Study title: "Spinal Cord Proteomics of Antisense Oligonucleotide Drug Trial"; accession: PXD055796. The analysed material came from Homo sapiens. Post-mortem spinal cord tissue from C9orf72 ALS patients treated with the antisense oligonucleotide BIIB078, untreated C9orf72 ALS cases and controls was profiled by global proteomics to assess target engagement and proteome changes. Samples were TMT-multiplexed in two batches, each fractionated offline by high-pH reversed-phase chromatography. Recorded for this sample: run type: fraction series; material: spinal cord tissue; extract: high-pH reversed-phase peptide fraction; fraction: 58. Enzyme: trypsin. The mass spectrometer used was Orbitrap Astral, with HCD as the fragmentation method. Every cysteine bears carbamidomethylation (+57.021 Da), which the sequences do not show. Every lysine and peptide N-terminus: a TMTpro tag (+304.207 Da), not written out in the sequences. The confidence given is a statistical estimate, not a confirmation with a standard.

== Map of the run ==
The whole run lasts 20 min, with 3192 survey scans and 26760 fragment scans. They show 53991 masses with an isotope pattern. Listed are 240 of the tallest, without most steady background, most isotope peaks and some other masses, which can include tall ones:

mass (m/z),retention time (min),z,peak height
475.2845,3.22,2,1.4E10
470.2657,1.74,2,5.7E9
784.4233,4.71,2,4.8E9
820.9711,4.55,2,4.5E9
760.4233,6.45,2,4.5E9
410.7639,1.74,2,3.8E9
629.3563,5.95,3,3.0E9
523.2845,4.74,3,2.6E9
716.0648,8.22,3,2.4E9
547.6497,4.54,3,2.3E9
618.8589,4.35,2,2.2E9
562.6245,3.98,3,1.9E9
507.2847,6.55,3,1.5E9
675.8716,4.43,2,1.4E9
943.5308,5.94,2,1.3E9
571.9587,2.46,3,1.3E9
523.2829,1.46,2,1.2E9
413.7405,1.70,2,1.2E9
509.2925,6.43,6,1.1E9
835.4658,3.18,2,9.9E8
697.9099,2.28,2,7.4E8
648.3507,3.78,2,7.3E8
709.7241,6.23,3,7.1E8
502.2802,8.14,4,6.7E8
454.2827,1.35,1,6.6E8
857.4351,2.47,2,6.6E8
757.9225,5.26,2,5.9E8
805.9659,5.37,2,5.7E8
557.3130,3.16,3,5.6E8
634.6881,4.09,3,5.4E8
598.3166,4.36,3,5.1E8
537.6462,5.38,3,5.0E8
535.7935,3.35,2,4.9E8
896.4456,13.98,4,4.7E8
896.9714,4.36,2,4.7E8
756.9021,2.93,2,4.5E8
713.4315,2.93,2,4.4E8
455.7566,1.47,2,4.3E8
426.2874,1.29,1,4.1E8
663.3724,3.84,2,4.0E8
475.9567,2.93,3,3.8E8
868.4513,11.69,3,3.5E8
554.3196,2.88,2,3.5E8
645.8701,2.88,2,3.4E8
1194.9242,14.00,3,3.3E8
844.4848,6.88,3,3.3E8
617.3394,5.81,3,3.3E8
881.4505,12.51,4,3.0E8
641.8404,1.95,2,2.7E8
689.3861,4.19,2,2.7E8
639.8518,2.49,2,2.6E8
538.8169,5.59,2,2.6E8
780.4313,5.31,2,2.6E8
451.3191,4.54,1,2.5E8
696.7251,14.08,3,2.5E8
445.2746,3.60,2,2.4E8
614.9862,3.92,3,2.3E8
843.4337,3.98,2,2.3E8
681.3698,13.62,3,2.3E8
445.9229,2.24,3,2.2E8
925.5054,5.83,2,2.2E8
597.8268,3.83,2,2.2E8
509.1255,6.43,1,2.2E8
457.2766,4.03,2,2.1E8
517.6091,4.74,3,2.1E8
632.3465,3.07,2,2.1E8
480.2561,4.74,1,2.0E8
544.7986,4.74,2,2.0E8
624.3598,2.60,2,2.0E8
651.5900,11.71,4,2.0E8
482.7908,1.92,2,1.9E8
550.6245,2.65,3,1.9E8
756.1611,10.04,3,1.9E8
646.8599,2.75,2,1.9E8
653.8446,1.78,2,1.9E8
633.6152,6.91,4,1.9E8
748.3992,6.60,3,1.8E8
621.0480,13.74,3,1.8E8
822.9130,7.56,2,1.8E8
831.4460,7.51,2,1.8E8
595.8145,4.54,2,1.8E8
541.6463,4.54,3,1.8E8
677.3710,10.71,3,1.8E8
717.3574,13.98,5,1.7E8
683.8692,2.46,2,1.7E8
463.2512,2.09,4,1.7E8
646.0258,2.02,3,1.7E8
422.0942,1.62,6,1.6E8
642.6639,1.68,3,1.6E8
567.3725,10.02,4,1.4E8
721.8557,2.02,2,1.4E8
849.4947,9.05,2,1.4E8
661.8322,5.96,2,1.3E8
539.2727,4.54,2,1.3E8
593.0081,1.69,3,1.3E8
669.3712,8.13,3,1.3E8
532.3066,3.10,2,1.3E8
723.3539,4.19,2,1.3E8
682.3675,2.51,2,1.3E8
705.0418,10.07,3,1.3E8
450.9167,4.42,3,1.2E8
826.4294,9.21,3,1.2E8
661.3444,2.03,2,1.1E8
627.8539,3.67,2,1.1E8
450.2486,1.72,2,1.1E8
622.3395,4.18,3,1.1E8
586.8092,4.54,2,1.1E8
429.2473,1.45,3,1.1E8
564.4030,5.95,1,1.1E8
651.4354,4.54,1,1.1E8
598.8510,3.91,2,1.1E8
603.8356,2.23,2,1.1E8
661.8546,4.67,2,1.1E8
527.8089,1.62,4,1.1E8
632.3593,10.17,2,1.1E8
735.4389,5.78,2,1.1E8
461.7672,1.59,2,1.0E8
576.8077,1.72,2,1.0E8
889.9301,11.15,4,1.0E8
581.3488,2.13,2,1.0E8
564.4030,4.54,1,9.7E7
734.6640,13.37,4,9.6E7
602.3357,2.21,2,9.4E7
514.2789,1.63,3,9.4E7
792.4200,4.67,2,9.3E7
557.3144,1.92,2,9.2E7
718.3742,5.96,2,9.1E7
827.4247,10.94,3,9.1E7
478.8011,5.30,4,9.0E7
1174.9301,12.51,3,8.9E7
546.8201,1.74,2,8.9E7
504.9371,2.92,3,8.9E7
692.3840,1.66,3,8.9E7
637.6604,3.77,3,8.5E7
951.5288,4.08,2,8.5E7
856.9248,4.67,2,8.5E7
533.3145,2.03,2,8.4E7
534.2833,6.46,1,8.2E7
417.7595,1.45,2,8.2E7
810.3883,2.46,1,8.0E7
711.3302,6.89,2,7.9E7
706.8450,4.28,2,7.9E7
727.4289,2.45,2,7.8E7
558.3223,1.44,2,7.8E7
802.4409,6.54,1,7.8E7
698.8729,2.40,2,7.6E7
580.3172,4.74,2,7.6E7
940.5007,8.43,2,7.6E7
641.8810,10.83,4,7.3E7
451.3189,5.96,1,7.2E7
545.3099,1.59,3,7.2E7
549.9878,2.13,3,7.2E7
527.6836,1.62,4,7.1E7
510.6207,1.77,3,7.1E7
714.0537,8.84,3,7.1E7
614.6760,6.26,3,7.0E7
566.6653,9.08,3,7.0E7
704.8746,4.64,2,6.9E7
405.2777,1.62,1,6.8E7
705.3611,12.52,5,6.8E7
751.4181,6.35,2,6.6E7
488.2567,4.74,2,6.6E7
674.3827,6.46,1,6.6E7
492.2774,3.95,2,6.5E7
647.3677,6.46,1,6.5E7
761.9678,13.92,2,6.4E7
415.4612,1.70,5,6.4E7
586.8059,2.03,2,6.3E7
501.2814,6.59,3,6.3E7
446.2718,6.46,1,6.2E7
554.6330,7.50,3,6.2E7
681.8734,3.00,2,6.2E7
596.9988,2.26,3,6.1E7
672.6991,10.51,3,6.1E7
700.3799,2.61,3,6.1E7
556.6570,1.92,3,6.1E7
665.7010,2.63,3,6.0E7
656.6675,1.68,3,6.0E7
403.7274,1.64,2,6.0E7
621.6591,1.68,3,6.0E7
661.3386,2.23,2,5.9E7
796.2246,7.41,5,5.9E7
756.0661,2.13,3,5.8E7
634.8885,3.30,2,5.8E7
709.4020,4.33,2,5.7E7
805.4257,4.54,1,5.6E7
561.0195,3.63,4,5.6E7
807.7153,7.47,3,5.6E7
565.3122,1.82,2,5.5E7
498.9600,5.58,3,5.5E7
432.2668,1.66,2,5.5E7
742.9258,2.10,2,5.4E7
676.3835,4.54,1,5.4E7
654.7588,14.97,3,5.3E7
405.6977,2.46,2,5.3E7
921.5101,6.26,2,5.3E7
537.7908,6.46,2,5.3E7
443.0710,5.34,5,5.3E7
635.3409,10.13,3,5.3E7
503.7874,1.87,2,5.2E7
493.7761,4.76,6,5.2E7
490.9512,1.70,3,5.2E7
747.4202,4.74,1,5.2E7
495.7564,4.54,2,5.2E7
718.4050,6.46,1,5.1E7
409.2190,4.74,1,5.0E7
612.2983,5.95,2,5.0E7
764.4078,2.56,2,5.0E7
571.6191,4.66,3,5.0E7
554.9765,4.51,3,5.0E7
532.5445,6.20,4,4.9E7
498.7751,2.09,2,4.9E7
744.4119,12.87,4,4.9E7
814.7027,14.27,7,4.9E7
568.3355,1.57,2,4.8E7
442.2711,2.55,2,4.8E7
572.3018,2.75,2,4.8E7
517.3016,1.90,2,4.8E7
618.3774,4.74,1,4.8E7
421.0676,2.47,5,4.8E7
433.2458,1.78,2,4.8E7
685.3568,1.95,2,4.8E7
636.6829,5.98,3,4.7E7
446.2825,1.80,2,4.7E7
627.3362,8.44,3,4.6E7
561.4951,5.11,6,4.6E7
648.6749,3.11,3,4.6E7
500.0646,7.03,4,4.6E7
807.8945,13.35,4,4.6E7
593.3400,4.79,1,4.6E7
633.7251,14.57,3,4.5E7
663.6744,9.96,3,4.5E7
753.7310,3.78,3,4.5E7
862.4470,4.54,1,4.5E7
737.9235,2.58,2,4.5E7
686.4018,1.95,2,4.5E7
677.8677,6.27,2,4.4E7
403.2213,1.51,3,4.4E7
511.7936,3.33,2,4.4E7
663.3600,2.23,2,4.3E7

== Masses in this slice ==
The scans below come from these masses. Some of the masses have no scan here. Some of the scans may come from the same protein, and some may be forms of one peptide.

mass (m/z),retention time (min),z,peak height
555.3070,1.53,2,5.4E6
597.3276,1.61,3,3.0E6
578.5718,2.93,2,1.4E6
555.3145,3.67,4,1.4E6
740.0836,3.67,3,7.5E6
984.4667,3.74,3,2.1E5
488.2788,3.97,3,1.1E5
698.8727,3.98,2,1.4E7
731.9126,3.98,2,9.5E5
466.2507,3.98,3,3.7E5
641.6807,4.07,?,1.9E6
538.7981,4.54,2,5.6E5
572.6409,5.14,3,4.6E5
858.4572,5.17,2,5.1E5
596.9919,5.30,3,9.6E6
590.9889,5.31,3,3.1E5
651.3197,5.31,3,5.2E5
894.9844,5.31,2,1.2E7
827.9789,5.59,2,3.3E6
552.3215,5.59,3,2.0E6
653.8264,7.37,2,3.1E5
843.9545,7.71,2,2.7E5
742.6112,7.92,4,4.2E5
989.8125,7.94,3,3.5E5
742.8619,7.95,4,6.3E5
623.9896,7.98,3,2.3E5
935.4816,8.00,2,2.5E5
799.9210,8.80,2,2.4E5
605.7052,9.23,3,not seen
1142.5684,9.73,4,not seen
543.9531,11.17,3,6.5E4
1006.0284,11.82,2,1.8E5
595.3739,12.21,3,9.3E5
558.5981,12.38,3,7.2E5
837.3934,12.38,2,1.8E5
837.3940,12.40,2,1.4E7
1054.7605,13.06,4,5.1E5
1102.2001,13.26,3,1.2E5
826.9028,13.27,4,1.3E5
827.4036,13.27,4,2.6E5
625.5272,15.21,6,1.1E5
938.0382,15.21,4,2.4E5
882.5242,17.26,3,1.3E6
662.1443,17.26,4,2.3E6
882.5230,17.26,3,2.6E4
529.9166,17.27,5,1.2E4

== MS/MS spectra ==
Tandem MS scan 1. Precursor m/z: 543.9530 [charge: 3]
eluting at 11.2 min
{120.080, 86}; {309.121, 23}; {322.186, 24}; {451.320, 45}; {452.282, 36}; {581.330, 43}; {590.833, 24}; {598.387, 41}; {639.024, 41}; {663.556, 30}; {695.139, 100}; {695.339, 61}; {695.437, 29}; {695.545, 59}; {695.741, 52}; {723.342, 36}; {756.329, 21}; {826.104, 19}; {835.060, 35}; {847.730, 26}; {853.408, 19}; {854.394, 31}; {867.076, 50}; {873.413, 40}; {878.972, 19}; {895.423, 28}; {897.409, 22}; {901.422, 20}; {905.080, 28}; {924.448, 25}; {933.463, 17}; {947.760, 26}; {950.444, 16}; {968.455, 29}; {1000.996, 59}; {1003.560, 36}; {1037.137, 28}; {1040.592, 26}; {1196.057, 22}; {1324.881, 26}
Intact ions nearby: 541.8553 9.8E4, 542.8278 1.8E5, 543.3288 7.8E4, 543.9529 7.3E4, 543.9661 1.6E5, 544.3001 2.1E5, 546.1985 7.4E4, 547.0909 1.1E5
Peptide call: not identified

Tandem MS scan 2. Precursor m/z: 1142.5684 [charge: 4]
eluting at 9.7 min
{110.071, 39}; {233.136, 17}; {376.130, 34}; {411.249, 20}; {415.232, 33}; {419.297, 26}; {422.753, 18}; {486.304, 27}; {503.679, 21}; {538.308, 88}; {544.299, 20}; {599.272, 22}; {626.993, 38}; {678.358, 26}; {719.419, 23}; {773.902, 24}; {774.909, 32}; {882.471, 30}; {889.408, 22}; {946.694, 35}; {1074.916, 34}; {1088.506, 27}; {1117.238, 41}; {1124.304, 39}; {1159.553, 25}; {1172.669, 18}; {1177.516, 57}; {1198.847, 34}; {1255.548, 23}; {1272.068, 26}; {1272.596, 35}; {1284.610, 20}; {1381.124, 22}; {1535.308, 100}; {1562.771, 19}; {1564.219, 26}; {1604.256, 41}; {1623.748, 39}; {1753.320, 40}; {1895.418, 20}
Peptide call: no confident match

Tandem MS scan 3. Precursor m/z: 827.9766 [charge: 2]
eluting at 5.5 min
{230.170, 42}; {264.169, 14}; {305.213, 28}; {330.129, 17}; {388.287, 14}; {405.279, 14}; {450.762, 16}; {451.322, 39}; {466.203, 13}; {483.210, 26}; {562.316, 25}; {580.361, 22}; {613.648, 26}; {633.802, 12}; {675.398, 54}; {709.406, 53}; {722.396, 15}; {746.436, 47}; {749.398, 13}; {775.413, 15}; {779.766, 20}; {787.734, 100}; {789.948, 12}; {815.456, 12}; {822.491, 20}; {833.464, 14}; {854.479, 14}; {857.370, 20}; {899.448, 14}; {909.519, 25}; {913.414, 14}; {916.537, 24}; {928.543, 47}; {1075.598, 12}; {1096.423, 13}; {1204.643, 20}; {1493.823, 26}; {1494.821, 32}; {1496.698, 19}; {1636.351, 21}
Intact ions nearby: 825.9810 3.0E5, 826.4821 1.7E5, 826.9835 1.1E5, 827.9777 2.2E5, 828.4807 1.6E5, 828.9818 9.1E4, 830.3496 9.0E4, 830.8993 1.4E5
Peptide call: QELASIEEK
ID confidence: 99%
Other possibilities: none
Source protein: Transmembrane and coiled-coil domain protein 3 (TMCC3, Q9ULS5)
Annotation:
- 305.21: intact tag
- 405.28: a1
- 451.32: y1
- 562.32: b2
- 580.36: y2
- 675.40: b3
- 709.41: y3
- 746.44: b4
- 815.46: b5-H2O
- 822.49: y4
- 833.46: b5
- 909.52: y5
- 928.54: b6-H2O
- 1075.60: b7
- 1204.64: b8

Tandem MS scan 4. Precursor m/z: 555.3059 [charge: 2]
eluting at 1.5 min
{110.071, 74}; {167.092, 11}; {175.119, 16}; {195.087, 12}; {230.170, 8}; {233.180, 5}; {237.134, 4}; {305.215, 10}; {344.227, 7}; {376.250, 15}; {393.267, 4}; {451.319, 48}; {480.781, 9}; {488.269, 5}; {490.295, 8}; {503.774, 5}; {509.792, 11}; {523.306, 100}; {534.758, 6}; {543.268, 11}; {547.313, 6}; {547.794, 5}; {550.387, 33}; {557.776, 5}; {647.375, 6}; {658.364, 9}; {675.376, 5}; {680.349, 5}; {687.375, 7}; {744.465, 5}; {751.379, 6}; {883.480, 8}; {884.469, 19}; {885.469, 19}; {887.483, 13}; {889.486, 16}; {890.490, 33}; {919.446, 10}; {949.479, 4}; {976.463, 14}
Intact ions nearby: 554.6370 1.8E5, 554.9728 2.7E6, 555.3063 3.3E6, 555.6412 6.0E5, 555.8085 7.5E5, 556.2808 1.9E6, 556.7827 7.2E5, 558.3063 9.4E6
Peptide call: M[+15.9949]GQNLAR
ID confidence: 65%
Other possibilities: none
Source protein: Integrin beta-4 (ITGB4, P16144), if the peptide is right
Annotation:
- 175.12: y1
- 305.22: intact tag
- 523.31: prec-CH4SO++
- 658.36: y6
- 687.38: b4-CH4SO
- 751.38: b4

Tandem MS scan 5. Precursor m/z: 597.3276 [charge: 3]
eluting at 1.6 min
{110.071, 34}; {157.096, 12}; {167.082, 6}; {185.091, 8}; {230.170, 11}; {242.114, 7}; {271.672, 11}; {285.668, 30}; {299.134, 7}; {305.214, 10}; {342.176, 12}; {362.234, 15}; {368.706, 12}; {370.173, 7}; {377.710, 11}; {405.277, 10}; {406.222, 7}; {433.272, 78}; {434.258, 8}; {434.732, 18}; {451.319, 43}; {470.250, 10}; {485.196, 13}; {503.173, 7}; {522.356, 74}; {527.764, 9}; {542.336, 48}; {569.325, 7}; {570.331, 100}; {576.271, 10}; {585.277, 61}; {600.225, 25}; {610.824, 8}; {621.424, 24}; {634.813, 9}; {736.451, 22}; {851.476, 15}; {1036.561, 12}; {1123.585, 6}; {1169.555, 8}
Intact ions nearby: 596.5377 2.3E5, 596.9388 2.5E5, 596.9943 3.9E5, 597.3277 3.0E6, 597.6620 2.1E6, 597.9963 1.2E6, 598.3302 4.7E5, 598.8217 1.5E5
Peptide call: GAHPSGGADDVAK
ID confidence: 99%
Other possibilities: none
Source protein: Cytoskeleton-associated protein 4 (CKAP4, Q07065)
Annotation:
- 110.07: immonium H
- 157.10: int PS-CO
- 167.08: int PS-H2O
- 185.09: int PS
- 242.11: int PSG
- 285.67: b3++
- 299.13: int PSGG
- 305.21: intact tag
- 362.23: b1
- 368.71: b5-H2O++
- 370.17: int PSGGA
- 377.71: b5++
- 405.28: a2
- 406.22: b6++
- 433.27: b2
- 434.73: b7++
- 451.32: y1
- 470.25: b8++
- 485.20: int PSGGAD
- 522.36: y2
- 527.76: b9++
- 542.34: a3
- 570.33: b3
- 576.27: b10-H2O++
- 585.28: b10++
- 610.82: y10++
- 621.42: y3
- 634.81: b11++
- 736.45: y4
- 851.48: y5
- 1036.56: y8
- 1123.59: y9
- 1169.56: b10

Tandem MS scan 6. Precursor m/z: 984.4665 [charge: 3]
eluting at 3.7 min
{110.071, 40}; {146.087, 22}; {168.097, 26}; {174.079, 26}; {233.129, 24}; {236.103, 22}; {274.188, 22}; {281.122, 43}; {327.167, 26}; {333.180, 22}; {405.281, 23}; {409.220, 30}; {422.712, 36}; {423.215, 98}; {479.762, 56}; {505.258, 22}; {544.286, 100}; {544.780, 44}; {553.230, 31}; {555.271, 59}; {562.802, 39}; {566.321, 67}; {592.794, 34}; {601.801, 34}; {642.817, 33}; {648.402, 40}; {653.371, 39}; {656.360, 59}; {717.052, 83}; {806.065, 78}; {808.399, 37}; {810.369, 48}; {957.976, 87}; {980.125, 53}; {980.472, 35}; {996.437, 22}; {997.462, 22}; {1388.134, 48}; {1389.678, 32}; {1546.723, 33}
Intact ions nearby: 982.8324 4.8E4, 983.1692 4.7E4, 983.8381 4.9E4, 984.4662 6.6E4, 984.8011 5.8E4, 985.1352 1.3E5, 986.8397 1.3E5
Peptide call: SVCGHLENTSVGNSPNPSSAENSFR
ID confidence: 90%
Other possibilities: none
Source protein: GRAM domain-containing protein 2B (GRAMD2B, Q96HH9)
Annotation:
- 110.07: immonium H
- 409.22: y3
- 423.22: b5++
- 479.76: b6++
- 505.26: y4-H2O
- 544.29: b7++
- 592.79: b8-NH3++
- 642.82: b9-H2O++
- 810.37: y7
- 997.46: y19++
- 1389.68: b10

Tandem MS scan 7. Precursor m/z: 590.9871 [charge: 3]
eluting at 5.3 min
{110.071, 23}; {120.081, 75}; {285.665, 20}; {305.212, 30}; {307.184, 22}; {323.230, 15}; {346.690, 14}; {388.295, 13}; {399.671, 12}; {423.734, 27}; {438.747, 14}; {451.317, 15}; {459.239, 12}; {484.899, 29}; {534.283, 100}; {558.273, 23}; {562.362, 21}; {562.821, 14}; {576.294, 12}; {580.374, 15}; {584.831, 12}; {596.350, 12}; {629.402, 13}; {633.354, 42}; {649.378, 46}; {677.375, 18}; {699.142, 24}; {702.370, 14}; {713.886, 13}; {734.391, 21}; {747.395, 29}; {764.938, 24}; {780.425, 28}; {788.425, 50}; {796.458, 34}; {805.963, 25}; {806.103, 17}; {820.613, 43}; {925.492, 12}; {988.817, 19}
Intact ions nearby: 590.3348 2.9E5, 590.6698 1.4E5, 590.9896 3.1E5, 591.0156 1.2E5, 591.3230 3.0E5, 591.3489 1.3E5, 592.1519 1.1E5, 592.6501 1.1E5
Peptide call: NDVNVEFSE[-18.0106]K
ID confidence: 65%
Other possibilities: NDVNVEFS[-18.0106]EK (25%)
Source protein: Protein SGT1 homolog (SUGT1, Q9Y2Z0)
Annotation under the best match:
- 120.08: immonium F
- 305.21: intact tag
- 451.32: y1
- 534.28: b2
- 562.36: y2
- 633.35: b3
- 649.38: y3
- 747.40: b4
- 796.46: y4
- 925.49: y5

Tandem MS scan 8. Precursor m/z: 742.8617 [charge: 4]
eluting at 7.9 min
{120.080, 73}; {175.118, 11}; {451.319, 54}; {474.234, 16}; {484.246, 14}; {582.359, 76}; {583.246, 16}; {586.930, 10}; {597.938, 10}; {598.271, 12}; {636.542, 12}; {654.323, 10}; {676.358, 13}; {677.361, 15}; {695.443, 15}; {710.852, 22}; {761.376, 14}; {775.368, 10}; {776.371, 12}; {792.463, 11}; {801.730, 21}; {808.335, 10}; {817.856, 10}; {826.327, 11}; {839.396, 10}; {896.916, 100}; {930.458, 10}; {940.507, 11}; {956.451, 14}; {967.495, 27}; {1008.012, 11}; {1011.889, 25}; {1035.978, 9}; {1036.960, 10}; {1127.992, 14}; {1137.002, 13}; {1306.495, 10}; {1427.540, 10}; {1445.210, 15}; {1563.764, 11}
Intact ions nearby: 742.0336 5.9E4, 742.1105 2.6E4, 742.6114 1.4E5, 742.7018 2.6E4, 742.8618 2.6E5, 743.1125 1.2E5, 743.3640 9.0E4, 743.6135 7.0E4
Peptide call: QENPGHPGGAGGGEQDFMSDLMK picked at isotope +1
ID confidence: 90%
Other possibilities: none
Source protein: Amyloid beta A4 precursor protein-binding family B member 1-interacting protein (APBB1IP, Q7Z5R6)
Annotation:
- 120.08: immonium F
- 451.32: y1
- 484.25: b6++
- 582.36: y2
- 676.36: b3
- 677.36: b3 isotope
- 695.44: y3
- 710.85: b13++
- 775.37: b14++
- 792.46: y4-H2O
- 839.40: b15++
- 896.92: b16++
- 967.50: b6
- 1035.98: b18++
- 1127.99: b20-H2O++
- 1137.00: b20++

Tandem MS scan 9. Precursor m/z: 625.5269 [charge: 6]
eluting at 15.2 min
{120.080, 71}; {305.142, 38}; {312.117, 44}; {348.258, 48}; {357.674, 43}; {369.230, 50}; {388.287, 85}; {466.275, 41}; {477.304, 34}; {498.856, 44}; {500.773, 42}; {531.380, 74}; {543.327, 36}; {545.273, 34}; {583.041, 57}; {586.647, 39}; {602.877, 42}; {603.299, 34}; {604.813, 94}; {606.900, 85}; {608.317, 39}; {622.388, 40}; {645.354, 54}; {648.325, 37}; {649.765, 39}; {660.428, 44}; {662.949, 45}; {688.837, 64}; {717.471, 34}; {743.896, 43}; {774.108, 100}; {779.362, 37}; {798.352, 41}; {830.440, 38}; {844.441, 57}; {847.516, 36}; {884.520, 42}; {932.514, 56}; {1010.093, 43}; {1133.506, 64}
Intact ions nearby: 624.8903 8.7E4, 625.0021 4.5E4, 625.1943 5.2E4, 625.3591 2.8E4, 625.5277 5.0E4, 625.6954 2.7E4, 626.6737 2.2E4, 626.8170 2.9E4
Peptide call: IVGYFVSGCDPSIMGIGPVPAISGALKK picked at isotope +2
ID confidence: 50%
Other possibilities: none
Source protein: 3-ketoacyl-CoA thiolase, mitochondrial (ACAA2, P42765), if the peptide is right
Annotation:
- 120.08: immonium F
- 498.86: y3++
- 662.95: y7++
- 884.52: b5

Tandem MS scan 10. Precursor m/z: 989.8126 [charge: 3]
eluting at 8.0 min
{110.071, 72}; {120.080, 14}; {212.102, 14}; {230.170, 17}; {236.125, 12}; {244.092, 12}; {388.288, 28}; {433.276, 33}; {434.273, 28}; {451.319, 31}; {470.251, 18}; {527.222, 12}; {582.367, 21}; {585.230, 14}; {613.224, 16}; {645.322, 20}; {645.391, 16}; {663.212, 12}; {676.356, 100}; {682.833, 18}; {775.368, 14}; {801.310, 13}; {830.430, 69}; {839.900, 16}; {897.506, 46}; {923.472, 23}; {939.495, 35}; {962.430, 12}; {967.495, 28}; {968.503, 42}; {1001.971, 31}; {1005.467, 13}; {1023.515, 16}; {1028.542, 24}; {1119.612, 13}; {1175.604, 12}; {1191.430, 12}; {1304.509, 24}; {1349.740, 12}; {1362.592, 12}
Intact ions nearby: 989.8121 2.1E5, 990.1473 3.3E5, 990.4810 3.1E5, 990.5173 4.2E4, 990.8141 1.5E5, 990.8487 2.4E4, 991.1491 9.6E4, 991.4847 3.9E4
Peptide call: QENPGHPGGAGGGEQDFMSDLMK
ID confidence: 90%
Other possibilities: none
Source protein: Amyloid beta A4 precursor protein-binding family B member 1-interacting protein (APBB1IP, Q7Z5R6)
Annotation:
- 110.07: immonium H
- 120.08: immonium F
- 212.10: int NP
- 244.09: int EN
- 433.28: b1
- 451.32: y1
- 582.37: y2
- 645.32: b11-NH3++
- 676.36: b3
- 775.37: b14++
- 830.43: b5
- 897.51: y5
- 939.50: a6
- 967.50: b6
- 1028.54: y6
- 1175.60: y7

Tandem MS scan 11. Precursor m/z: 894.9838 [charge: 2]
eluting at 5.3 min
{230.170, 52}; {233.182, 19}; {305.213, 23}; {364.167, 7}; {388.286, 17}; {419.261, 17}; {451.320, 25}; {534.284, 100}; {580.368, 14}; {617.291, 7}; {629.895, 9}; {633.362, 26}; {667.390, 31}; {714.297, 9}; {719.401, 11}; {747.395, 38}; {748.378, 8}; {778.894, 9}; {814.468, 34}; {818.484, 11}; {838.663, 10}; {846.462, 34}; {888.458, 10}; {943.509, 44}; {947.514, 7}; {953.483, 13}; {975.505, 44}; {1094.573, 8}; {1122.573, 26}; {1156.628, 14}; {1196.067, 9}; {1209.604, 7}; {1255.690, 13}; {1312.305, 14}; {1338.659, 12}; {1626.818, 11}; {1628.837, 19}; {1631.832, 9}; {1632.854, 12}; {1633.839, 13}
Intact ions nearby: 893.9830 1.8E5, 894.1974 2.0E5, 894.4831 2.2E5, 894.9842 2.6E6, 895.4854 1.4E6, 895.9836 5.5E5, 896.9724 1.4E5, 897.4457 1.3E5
Peptide call: NDVNVEFSEK
ID confidence: 99%
Other possibilities: none
Source protein: Protein SGT1 homolog (SUGT1, Q9Y2Z0)
Annotation:
- 305.21: intact tag
- 419.26: b1
- 451.32: y1
- 534.28: b2
- 580.37: y2
- 633.36: b3
- 667.39: y3
- 719.40: a4
- 747.40: b4
- 814.47: y4
- 846.46: b5
- 943.51: y5
- 947.51: a6
- 975.51: b6
- 1122.57: b7
- 1156.63: y7
- 1209.60: b8
- 1255.69: y8
- 1338.66: b9

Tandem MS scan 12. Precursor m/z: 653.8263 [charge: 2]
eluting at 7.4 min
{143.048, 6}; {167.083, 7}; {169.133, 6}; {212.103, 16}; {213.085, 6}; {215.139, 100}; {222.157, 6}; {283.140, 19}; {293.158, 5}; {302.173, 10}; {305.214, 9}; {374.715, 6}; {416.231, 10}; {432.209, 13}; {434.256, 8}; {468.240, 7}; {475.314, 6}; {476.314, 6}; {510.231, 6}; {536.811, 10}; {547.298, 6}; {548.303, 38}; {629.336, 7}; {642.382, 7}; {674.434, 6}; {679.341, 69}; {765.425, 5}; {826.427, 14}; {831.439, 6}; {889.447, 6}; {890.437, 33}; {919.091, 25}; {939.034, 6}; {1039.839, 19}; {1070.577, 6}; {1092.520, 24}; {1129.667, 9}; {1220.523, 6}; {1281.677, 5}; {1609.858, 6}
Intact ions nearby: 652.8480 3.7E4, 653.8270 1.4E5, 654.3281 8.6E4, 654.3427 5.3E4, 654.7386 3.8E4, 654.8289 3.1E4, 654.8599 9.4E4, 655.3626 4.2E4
Peptide call: QDMPNAMPV
ID confidence: 95%
Other possibilities: none
Source protein: ADP-ribosylation factor 5 (ARF5, P84085)
Annotation:
- 212.10: int PN
- 215.14: y2
- 283.14: int PNA
- 305.21: intact tag
- 548.30: b2
- 679.34: b3
- 890.44: b5
- 1092.52: b7

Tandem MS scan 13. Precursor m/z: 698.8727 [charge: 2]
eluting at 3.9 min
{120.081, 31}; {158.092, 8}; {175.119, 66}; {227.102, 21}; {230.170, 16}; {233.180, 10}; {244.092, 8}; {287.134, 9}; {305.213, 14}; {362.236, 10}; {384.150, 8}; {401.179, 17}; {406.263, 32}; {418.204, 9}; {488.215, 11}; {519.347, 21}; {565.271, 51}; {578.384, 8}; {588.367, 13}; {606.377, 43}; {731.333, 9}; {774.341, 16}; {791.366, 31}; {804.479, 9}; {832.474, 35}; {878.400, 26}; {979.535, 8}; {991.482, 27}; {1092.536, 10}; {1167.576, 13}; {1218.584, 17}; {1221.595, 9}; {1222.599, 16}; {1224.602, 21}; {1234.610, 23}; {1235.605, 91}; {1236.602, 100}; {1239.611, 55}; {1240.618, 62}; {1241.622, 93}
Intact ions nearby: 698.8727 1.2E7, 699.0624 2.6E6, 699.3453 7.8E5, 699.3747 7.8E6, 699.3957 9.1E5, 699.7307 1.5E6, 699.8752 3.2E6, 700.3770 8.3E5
Peptide call: TLSPEFNER
ID confidence: 99%
Other possibilities: none
Source protein: Extended synaptotagmin-1 (ESYT1, Q9BSJ8)
Annotation:
- 120.08: immonium F
- 158.09: y1-NH3
- 175.12: y1
- 227.10: int PE
- 244.09: int NE
- 287.13: y2-NH3
- 305.21: intact tag
- 401.18: y3-NH3
- 406.26: b1
- 418.20: y3
- 488.22: int PEFN
- 519.35: b2
- 565.27: y4
- 578.38: a3
- 588.37: b3-H2O
- 606.38: b3
- 774.34: y6-NH3
- 791.37: y6
- 804.48: a5
- 832.47: b5
- 878.40: y7
- 979.54: b6
- 991.48: y8

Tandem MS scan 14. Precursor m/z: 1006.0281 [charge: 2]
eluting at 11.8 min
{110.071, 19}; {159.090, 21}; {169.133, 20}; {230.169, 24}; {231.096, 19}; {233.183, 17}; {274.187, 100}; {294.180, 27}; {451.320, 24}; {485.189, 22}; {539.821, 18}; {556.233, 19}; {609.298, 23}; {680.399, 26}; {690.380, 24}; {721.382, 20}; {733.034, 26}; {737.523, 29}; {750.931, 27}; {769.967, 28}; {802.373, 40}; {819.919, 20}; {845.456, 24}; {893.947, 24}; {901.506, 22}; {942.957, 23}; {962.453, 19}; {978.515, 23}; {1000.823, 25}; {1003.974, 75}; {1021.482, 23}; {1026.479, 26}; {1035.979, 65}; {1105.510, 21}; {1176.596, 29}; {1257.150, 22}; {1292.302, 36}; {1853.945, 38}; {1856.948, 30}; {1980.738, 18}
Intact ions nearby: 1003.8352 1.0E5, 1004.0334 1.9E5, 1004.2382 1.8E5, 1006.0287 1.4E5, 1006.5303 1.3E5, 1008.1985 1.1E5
Peptide call: GMVEFQEGVELVDVR
ID confidence: 60%
Other possibilities: none
Source protein: Integrin beta-4 (ITGB4, P16144), if the peptide is right
Annotation:
- 274.19: y2
- 721.38: b4
- 978.52: b6-H2O

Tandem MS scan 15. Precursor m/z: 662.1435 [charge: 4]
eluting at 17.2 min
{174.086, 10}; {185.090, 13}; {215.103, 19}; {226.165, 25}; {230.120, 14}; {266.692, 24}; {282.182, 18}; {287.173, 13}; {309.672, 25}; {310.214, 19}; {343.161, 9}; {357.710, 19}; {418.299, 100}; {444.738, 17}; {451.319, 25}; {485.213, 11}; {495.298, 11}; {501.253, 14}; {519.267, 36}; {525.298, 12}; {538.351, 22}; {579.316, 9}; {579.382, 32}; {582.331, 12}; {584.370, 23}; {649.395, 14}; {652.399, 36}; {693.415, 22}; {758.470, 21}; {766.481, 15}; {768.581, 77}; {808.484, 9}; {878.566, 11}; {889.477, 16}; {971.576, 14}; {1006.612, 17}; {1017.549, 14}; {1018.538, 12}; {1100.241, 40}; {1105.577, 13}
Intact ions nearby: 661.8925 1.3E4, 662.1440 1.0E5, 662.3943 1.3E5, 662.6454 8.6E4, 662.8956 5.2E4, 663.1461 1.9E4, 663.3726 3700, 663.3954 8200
Peptide call: IPCVDAGLISPLVQLLNSK
ID confidence: 99%
Other possibilities: none
Source protein: Rap1 GTPase-GDP dissociation stimulator 1 (RAP1GDS1, P52306)
Annotation:
- 226.17: y1++
- 310.21: int PLV
- 343.16: int VDAG
- 418.30: b1
- 451.32: y1
- 495.30: y6-NH3++
- 538.35: y2
- 652.40: y3
- 693.42: y10-NH3++
- 758.47: y11++
- 878.57: y5
- 889.48: b5
- 1006.61: y6
- 1017.55: b7

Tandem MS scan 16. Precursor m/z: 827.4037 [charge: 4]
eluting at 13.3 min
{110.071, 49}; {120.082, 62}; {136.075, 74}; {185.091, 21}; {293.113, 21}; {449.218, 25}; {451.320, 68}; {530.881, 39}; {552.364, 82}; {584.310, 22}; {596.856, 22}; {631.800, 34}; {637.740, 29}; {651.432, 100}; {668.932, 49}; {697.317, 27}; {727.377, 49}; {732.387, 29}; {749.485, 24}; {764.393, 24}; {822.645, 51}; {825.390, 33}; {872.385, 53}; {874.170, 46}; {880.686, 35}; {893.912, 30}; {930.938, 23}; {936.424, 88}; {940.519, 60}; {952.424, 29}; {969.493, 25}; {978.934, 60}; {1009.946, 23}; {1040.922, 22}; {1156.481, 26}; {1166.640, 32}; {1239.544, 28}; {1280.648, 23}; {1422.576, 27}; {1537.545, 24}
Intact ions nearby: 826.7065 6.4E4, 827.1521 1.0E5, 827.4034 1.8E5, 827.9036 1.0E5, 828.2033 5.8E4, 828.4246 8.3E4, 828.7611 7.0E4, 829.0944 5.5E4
Peptide call: GSMFYDEDGDLAHEFYEETIVTK picked at isotope +2
ID confidence: 90%
Other possibilities: none
Source protein: Tumor suppressor candidate 2 (TUSC2, O75896)
Annotation:
- 110.07: immonium H
- 120.08: immonium F
- 136.08: immonium Y
- 293.11: int YE
- 451.32: y1
- 552.36: y2
- 651.43: y3
- 727.38: b4
- 822.65: prec-NH3++++
- 936.42: b14++
- 1009.95: b15++

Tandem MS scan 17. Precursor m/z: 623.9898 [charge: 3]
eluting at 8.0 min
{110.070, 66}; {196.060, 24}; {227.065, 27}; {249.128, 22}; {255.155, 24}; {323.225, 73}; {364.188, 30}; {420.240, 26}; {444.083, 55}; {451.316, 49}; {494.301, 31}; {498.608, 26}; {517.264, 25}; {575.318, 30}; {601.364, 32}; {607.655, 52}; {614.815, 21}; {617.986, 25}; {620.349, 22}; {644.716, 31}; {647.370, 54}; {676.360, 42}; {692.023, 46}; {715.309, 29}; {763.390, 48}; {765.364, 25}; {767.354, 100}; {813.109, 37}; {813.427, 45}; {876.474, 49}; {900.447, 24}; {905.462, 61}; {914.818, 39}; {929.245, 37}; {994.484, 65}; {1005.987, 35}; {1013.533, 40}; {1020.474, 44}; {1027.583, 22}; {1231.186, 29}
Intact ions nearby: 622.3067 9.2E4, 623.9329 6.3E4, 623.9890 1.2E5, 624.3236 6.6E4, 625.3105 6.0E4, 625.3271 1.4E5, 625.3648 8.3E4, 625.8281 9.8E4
Peptide call: TMDDLNLSTSEALR
ID confidence: 90%
Other possibilities: none
Source protein: Diacylglycerol kinase alpha (DGKA, P23743)
Annotation:
- 575.32: y5
- 617.99: prec-H2O+++
- 676.36: y6
- 763.39: y7
- 767.35: b4
- 876.47: y8
- 994.48: b6

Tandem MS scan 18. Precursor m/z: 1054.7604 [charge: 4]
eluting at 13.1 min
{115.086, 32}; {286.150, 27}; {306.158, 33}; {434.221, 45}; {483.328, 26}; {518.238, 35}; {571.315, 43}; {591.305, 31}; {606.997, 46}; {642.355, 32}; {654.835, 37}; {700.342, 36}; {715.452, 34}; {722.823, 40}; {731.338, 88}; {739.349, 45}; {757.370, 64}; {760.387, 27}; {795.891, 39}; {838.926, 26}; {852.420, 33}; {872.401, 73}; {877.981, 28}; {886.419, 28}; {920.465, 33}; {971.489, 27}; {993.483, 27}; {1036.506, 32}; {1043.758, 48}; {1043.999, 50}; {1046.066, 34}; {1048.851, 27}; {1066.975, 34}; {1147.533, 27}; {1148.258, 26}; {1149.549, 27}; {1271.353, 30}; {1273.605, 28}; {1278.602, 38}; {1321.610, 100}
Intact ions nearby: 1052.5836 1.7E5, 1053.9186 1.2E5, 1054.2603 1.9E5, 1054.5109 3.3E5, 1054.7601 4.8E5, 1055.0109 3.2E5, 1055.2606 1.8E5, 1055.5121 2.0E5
Peptide call: none found

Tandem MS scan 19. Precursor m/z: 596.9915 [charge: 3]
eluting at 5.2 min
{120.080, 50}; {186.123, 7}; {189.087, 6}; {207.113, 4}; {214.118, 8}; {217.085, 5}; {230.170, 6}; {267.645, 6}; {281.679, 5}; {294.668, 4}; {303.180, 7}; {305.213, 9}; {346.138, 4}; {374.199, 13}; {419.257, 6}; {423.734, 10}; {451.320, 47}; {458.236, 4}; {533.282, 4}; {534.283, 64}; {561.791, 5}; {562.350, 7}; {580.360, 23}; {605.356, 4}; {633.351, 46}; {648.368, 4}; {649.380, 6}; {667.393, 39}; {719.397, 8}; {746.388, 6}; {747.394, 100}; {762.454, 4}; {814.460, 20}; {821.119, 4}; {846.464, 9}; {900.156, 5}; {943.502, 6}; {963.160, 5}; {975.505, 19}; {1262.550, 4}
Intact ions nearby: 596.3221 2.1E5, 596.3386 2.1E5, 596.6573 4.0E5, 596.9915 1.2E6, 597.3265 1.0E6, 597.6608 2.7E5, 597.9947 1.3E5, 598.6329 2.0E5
Same neutral mass as scan 11, at another charge and at about the same time. Recurring here: that scan's b4, b5, b6, y1, y2, y3, y4 and y5.
Peptide call: NDVNVEFSEK
ID confidence: 99%
Other possibilities: none
Source protein: Protein SGT1 homolog (SUGT1, Q9Y2Z0)
Annotation:
- 120.08: immonium F
- 186.12: int VN-CO
- 214.12: int VN
- 281.68: y2-H2O++
- 305.21: intact tag
- 419.26: b1
- 451.32: y1
- 534.28: b2
- 562.35: y2-H2O
- 580.36: y2
- 605.36: a3
- 633.35: b3
- 649.38: y3-H2O
- 667.39: y3
- 719.40: a4
- 747.39: b4
- 814.46: y4
- 846.46: b5
- 943.50: y5
- 975.51: b6

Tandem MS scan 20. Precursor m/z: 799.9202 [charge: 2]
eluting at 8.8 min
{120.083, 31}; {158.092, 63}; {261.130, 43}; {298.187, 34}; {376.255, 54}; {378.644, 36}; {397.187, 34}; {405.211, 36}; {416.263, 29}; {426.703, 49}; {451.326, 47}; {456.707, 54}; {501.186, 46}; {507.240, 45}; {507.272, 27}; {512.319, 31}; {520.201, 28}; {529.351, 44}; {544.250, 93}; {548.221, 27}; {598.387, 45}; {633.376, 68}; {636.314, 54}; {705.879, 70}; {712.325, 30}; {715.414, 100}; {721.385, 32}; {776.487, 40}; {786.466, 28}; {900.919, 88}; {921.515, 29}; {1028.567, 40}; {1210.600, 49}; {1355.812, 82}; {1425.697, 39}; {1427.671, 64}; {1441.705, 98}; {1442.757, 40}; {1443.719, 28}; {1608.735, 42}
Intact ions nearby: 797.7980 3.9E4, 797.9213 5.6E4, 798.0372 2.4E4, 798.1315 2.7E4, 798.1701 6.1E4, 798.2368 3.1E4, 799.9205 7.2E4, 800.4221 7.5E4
Peptide call: SDEFSEAIGALR
ID confidence: 80%
Other possibilities: none
Source protein: EH domain-containing protein 2 (EHD2, Q9NZN4), if the peptide is right
Annotation:
- 120.08: immonium F
- 158.09: y1-NH3
- 416.26: y4
- 507.27: b2
- 512.32: y5-NH3
- 529.35: y5
- 636.31: b3

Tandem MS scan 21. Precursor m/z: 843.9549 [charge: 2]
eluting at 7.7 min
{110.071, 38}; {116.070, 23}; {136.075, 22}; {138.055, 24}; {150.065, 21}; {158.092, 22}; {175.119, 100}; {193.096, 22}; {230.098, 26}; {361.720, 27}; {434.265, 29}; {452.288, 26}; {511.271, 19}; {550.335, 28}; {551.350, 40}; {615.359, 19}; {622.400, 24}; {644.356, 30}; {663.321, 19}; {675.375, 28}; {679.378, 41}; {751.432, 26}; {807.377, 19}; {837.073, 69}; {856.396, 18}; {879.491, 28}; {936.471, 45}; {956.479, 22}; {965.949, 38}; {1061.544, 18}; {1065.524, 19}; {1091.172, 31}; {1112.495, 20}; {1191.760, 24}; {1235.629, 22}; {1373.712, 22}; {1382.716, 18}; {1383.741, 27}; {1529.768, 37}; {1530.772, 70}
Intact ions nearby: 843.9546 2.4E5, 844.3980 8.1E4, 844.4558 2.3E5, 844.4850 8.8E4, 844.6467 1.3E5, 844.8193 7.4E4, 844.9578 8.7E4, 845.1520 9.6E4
Peptide call: FVAEQEELYVR
ID confidence: 99%
Other possibilities: none
Source protein: Collagen alpha-1(XVIII) chain (COL18A1, P39060)
Annotation:
- 136.08: immonium Y
- 158.09: y1-NH3
- 175.12: y1
- 452.29: b1
- 550.34: y4
- 551.35: b2
- 679.38: y5
- 751.43: b4
- 879.49: b5
- 936.47: y7
- 1065.52: y8
- 1235.63: y10

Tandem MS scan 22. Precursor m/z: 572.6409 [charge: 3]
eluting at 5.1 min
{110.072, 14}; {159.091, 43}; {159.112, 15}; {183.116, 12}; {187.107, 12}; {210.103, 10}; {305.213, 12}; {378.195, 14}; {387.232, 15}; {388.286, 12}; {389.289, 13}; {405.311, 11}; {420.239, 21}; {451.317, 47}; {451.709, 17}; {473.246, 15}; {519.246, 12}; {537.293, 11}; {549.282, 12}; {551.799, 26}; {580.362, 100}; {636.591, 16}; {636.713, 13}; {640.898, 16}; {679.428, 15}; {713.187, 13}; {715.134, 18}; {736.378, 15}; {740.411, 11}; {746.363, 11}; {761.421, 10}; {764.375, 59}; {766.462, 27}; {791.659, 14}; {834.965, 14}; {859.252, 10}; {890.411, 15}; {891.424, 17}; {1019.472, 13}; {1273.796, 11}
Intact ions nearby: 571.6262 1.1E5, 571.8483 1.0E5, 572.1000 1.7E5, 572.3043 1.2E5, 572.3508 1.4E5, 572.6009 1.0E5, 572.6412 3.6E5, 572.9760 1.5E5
Peptide call: N[+0.9840]EGGTWSVEK
ID confidence: 99%
Other possibilities: none
Source protein: Methanethiol oxidase (SELENBP1, Q13228)
Annotation:
- 159.09: immonium W
- 159.11: int SV-CO
- 187.11: int SV
- 305.21: intact tag
- 420.24: b1
- 451.32: y1
- 549.28: b2
- 580.36: y2
- 679.43: y3
- 736.38: a5
- 746.36: b5-H2O
- 764.38: b5
- 766.46: y4
- 1019.47: b7-H2O

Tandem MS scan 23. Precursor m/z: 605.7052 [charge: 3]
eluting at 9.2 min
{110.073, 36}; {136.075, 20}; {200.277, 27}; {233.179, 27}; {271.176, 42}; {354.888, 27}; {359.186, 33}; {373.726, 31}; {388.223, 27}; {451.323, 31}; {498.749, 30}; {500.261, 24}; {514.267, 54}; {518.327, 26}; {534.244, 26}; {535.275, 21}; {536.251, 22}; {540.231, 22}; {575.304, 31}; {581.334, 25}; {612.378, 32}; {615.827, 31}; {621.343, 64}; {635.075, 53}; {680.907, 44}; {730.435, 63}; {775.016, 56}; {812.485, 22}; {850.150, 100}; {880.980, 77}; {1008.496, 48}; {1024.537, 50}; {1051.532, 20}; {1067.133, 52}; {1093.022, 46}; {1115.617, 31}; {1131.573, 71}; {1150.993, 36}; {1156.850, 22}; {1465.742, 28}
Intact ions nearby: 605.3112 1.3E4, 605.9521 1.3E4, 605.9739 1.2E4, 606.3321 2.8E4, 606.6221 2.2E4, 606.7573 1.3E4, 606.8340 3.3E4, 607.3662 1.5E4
Peptide call: VHAYIISYLK
ID confidence: 90%
Other possibilities: none
Source protein: EH domain-containing protein 2 (EHD2, Q9NZN4) (or a close relative)
Annotation:
- 110.07: immonium H
- 136.08: immonium Y
- 271.18: b2++
- 388.22: b4++
- 451.32: y1
- 612.38: b3

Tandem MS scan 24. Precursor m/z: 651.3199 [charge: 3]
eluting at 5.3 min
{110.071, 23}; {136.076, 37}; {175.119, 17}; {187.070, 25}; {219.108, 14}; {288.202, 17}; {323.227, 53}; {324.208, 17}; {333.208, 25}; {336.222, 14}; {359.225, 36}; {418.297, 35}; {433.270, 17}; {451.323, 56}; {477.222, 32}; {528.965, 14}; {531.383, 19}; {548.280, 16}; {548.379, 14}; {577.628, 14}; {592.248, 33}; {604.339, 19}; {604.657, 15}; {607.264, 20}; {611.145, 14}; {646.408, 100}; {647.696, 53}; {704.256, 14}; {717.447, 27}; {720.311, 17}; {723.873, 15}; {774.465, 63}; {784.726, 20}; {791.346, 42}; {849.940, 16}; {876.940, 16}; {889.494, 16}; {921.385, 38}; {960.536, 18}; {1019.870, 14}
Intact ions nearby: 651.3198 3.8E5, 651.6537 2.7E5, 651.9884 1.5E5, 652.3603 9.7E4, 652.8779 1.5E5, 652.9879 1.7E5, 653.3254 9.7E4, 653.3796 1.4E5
Peptide call: LLDAGADANAQDNM[+15.9949]GR
ID confidence: 99%
Other possibilities: none
Source protein: Neurogenic locus notch homolog protein 2 (NOTCH2, Q04721)
Annotation:
- 175.12: y1
- 418.30: b1
- 531.38: b2
- 646.41: b3
- 717.45: b4
- 774.47: b5
- 921.39: y8
- 960.54: b7

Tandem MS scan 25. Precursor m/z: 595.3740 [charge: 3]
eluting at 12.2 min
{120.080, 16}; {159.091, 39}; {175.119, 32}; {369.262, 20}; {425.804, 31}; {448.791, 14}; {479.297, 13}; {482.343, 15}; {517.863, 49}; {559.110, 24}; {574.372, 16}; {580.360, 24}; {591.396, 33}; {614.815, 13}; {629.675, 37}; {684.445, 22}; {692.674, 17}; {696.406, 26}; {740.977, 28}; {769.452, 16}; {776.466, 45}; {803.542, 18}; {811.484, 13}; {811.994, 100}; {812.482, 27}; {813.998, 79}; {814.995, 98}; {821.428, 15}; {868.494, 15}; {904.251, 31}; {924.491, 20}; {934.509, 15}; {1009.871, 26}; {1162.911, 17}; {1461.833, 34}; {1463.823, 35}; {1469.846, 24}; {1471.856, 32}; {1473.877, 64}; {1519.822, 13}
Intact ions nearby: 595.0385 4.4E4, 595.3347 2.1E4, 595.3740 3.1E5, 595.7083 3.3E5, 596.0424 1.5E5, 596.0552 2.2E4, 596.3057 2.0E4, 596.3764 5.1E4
Peptide call: KLIAFWLER
ID confidence: 99%
Other possibilities: none
Source protein: Motile sperm domain-containing protein 2 (MOSPD2, Q8NHP6)
Annotation:
- 120.08: immonium F
- 159.09: immonium W
- 175.12: y1
- 369.26: b1++
- 425.80: b2++
- 482.34: b3++
- 517.86: b4++
- 591.40: b5++
- 684.45: b6++
- 740.98: b7++
- 821.43: y6
- 934.51: y7

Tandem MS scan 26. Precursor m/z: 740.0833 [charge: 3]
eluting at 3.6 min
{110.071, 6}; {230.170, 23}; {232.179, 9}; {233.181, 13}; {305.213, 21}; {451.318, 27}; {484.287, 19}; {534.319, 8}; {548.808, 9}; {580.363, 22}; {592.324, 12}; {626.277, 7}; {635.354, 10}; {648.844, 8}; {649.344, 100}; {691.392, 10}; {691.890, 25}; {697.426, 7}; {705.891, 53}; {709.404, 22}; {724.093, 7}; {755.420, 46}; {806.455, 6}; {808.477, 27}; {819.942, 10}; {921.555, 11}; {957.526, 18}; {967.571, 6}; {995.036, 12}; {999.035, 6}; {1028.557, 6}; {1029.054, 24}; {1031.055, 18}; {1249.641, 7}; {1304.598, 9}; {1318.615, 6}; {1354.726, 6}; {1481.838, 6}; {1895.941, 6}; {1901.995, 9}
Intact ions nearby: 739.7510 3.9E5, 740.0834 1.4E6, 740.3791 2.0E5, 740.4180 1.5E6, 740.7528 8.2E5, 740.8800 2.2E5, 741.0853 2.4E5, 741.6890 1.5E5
Peptide call: KDDESNLVEEK
ID confidence: 99%
Other possibilities: none
Source protein: Kinesin light chain 1 (KLC1, Q07866)
Annotation:
- 305.21: intact tag
- 451.32: y1
- 484.29: b3++
- 548.81: b4++
- 580.36: y2
- 592.32: b5++
- 649.34: b6++
- 691.39: y3-H2O
- 705.89: b7++
- 709.40: y3
- 755.42: b8++
- 808.48: y4
- 819.94: b9++
- 921.56: y5
- 967.57: b3

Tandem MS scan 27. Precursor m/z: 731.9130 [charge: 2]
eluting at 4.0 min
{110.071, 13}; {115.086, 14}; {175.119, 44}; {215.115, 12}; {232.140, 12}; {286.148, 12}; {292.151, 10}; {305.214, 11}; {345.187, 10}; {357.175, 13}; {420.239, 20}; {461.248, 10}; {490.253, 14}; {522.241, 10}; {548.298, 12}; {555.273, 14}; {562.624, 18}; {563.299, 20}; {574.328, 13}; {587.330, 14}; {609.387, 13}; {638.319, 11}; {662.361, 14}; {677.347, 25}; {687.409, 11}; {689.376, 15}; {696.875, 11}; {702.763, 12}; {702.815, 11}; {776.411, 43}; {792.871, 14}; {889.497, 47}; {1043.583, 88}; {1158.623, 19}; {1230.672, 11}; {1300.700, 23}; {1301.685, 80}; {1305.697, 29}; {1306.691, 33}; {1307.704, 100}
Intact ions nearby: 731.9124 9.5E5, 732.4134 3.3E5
Peptide call: DQEVLLQTGR
ID confidence: 99%
Other possibilities: none
Source protein: Rap1 GTPase-GDP dissociation stimulator 1 (RAP1GDS1, P52306)
Annotation:
- 175.12: y1
- 215.12: y2-NH3
- 232.14: y2
- 305.21: intact tag
- 357.18: int QEV
- 420.24: b1
- 461.25: y4
- 548.30: b2
- 574.33: y5
- 677.35: b3
- 687.41: y6
- 776.41: b4
- 889.50: b5
- 1043.58: y9

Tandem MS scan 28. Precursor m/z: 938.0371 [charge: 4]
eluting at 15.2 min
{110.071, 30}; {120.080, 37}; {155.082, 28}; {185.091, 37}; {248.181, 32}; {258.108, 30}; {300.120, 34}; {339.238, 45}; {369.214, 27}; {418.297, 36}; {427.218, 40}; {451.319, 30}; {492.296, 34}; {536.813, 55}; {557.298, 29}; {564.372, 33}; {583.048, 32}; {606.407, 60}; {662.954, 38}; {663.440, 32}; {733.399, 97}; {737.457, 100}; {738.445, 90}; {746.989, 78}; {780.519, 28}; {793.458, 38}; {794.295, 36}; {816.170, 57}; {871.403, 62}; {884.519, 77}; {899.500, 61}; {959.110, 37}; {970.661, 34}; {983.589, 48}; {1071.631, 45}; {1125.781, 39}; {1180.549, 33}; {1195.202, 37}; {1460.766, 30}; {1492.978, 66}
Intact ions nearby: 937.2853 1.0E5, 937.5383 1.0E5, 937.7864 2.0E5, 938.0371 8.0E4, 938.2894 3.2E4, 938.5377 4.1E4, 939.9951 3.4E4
Peptide call: IVGYFVSGCDPSIMGIGPVPAISGALKK picked at isotope +3
ID confidence: 90%
Other possibilities: none
Source protein: 3-ketoacyl-CoA thiolase, mitochondrial (ACAA2, P42765)
Annotation:
- 120.08: immonium F
- 300.12: int DPS
- 369.21: int PAIS
- 418.30: b1
- 451.32: y1
- 606.41: y6++
- 662.95: y7++
- 737.46: b4
- 746.99: y9++
- 884.52: b5
- 983.59: b6
- 1492.98: y9

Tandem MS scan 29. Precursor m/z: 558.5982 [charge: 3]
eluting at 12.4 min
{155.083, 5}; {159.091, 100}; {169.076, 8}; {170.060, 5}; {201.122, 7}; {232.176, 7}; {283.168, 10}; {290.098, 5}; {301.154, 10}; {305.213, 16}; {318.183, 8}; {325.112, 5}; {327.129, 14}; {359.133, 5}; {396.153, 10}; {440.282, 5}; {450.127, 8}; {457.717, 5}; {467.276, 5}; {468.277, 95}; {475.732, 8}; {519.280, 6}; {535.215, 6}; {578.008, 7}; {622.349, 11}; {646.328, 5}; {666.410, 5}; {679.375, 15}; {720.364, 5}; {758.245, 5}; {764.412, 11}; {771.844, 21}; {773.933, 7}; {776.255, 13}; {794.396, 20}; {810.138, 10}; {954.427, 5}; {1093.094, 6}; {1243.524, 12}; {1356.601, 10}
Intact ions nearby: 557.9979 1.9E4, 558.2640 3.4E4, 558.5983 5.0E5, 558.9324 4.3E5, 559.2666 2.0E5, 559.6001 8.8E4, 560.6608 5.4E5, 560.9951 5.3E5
Peptide call: YPGGDCSSDIWI
ID confidence: 99%
Other possibilities: none
Source protein: Methanethiol oxidase (SELENBP1, Q13228)
Annotation:
- 159.09: immonium W
- 290.10: int SSD
- 305.21: intact tag
- 318.18: y2
- 327.13: int PGGD
- 440.28: a1
- 450.13: int DCSS
- 468.28: b1
- 622.35: b3
- 679.38: b4
- 720.36: y6
- 794.40: b5
- 954.43: b6
- 1243.52: b9
- 1356.60: b10

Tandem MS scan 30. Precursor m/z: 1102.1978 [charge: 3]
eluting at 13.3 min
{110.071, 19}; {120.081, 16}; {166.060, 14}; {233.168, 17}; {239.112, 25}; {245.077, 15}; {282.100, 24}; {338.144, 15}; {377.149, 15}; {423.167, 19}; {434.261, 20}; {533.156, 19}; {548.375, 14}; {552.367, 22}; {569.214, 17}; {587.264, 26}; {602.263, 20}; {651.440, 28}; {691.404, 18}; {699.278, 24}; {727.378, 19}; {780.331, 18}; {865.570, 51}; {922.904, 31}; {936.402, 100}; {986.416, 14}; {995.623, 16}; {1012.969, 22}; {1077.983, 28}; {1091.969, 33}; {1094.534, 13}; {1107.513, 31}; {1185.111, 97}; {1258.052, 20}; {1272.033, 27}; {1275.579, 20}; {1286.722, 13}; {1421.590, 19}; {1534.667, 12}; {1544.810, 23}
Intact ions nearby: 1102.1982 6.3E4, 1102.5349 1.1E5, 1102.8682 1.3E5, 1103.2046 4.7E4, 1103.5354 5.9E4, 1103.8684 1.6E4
Peptide call: GSMFYDEDGDLAHEFYEETIVTK
ID confidence: 90%
Other possibilities: none
Source protein: Tumor suppressor candidate 2 (TUSC2, O75896)
Annotation:
- 110.07: immonium H
- 120.08: immonium F
- 338.14: int AHE
- 552.37: y2
- 651.44: y3
- 727.38: b4
- 865.57: y5
- 936.40: b14++
- 1286.72: y8
- 1421.59: b10
- 1534.67: b11
- 1544.81: y10-H2O

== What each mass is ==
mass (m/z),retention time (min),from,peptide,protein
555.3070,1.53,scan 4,M[+15.9949]GQNLAR (uncertain),"ITGB4, if the peptide is right"
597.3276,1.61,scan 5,GAHPSGGADDVAK,CKAP4
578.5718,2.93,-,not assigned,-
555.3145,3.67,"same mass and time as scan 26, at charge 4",KDDESNLVEEK,KLC1
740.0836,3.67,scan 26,KDDESNLVEEK,KLC1
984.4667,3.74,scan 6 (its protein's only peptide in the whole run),SVCGHLENTSVGNSPNPSSAENSFR,GRAMD2B (rests on one peptide)
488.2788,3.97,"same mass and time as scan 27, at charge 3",DQEVLLQTGR,RAP1GDS1
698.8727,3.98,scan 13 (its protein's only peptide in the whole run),TLSPEFNER,ESYT1 (rests on one peptide)
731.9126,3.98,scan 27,DQEVLLQTGR,RAP1GDS1
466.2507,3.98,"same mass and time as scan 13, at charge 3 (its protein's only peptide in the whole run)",TLSPEFNER,ESYT1 (rests on one peptide)
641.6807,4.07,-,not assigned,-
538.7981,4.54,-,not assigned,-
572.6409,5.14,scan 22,N[+0.9840]EGGTWSVEK,SELENBP1
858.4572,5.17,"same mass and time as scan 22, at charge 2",N[+0.9840]EGGTWSVEK,SELENBP1
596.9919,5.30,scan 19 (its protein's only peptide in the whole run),NDVNVEFSEK,SUGT1 (rests on one peptide)
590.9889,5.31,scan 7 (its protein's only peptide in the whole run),NDVNVEFSE[-18.0106]K (site uncertain),SUGT1 (rests on one peptide)
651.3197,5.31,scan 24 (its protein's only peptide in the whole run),LLDAGADANAQDNM[+15.9949]GR,NOTCH2 (rests on one peptide)
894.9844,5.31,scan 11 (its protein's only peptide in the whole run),NDVNVEFSEK,SUGT1 (rests on one peptide)
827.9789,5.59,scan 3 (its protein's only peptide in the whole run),QELASIEEK,TMCC3 (rests on one peptide)
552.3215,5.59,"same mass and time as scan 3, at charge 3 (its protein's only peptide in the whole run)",QELASIEEK,TMCC3 (rests on one peptide)
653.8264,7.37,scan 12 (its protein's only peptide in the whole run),QDMPNAMPV,ARF5 (rests on one peptide)
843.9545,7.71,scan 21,FVAEQEELYVR,COL18A1
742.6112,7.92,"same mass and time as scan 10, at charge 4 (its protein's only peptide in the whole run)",QENPGHPGGAGGGEQDFMSDLMK,APBB1IP (rests on one peptide)
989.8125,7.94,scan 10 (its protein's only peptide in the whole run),QENPGHPGGAGGGEQDFMSDLMK,APBB1IP (rests on one peptide)
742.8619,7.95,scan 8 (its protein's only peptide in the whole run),QENPGHPGGAGGGEQDFMSDLMK picked at isotope +1,APBB1IP (rests on one peptide)
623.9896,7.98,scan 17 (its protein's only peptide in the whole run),TMDDLNLSTSEALR,DGKA (rests on one peptide)
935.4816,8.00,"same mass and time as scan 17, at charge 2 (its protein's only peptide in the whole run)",TMDDLNLSTSEALR,DGKA (rests on one peptide)
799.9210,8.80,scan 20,SDEFSEAIGALR (uncertain),"EHD2, if the peptide is right"
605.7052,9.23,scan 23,VHAYIISYLK,EHD2 (or a close relative)
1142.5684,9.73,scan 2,not assigned,-
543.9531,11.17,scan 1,not assigned,-
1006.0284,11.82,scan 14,GMVEFQEGVELVDVR (uncertain),"ITGB4, if the peptide is right"
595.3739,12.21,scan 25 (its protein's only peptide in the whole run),KLIAFWLER,MOSPD2 (rests on one peptide)
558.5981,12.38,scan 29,YPGGDCSSDIWI,SELENBP1
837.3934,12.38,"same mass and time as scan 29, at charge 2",YPGGDCSSDIWI,SELENBP1
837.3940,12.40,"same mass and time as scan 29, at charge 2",YPGGDCSSDIWI,SELENBP1
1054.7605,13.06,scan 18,not assigned,-
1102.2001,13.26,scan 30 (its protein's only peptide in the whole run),GSMFYDEDGDLAHEFYEETIVTK,TUSC2 (rests on one peptide)
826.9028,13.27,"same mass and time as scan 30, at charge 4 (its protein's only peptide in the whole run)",GSMFYDEDGDLAHEFYEETIVTK,TUSC2 (rests on one peptide)
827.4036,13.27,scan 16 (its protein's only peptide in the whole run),GSMFYDEDGDLAHEFYEETIVTK picked at isotope +2,TUSC2 (rests on one peptide)
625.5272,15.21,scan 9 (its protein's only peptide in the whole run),IVGYFVSGCDPSIMGIGPVPAISGALKK picked at isotope +2 (only a guess),"ACAA2, if the peptide is right (rests on one peptide)"
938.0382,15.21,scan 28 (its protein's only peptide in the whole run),IVGYFVSGCDPSIMGIGPVPAISGALKK picked at isotope +3,ACAA2 (rests on one peptide)
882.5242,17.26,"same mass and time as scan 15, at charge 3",IPCVDAGLISPLVQLLNSK,RAP1GDS1
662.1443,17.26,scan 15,IPCVDAGLISPLVQLLNSK,RAP1GDS1
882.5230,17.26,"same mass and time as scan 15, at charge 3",IPCVDAGLISPLVQLLNSK,RAP1GDS1
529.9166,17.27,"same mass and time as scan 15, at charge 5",IPCVDAGLISPLVQLLNSK,RAP1GDS1

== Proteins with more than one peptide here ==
- Scans 15 and 27: 2 peptides of Rap1 GTPase-GDP dissociation stimulator 1 (RAP1GDS1, P52306). These scans cover residues 83-111 of its 607 residues.
- Scans 22 and 29: 2 peptides of Methanethiol oxidase (SELENBP1, Q13228). These scans cover residues 280-289 and 461-472 of its 472 residues.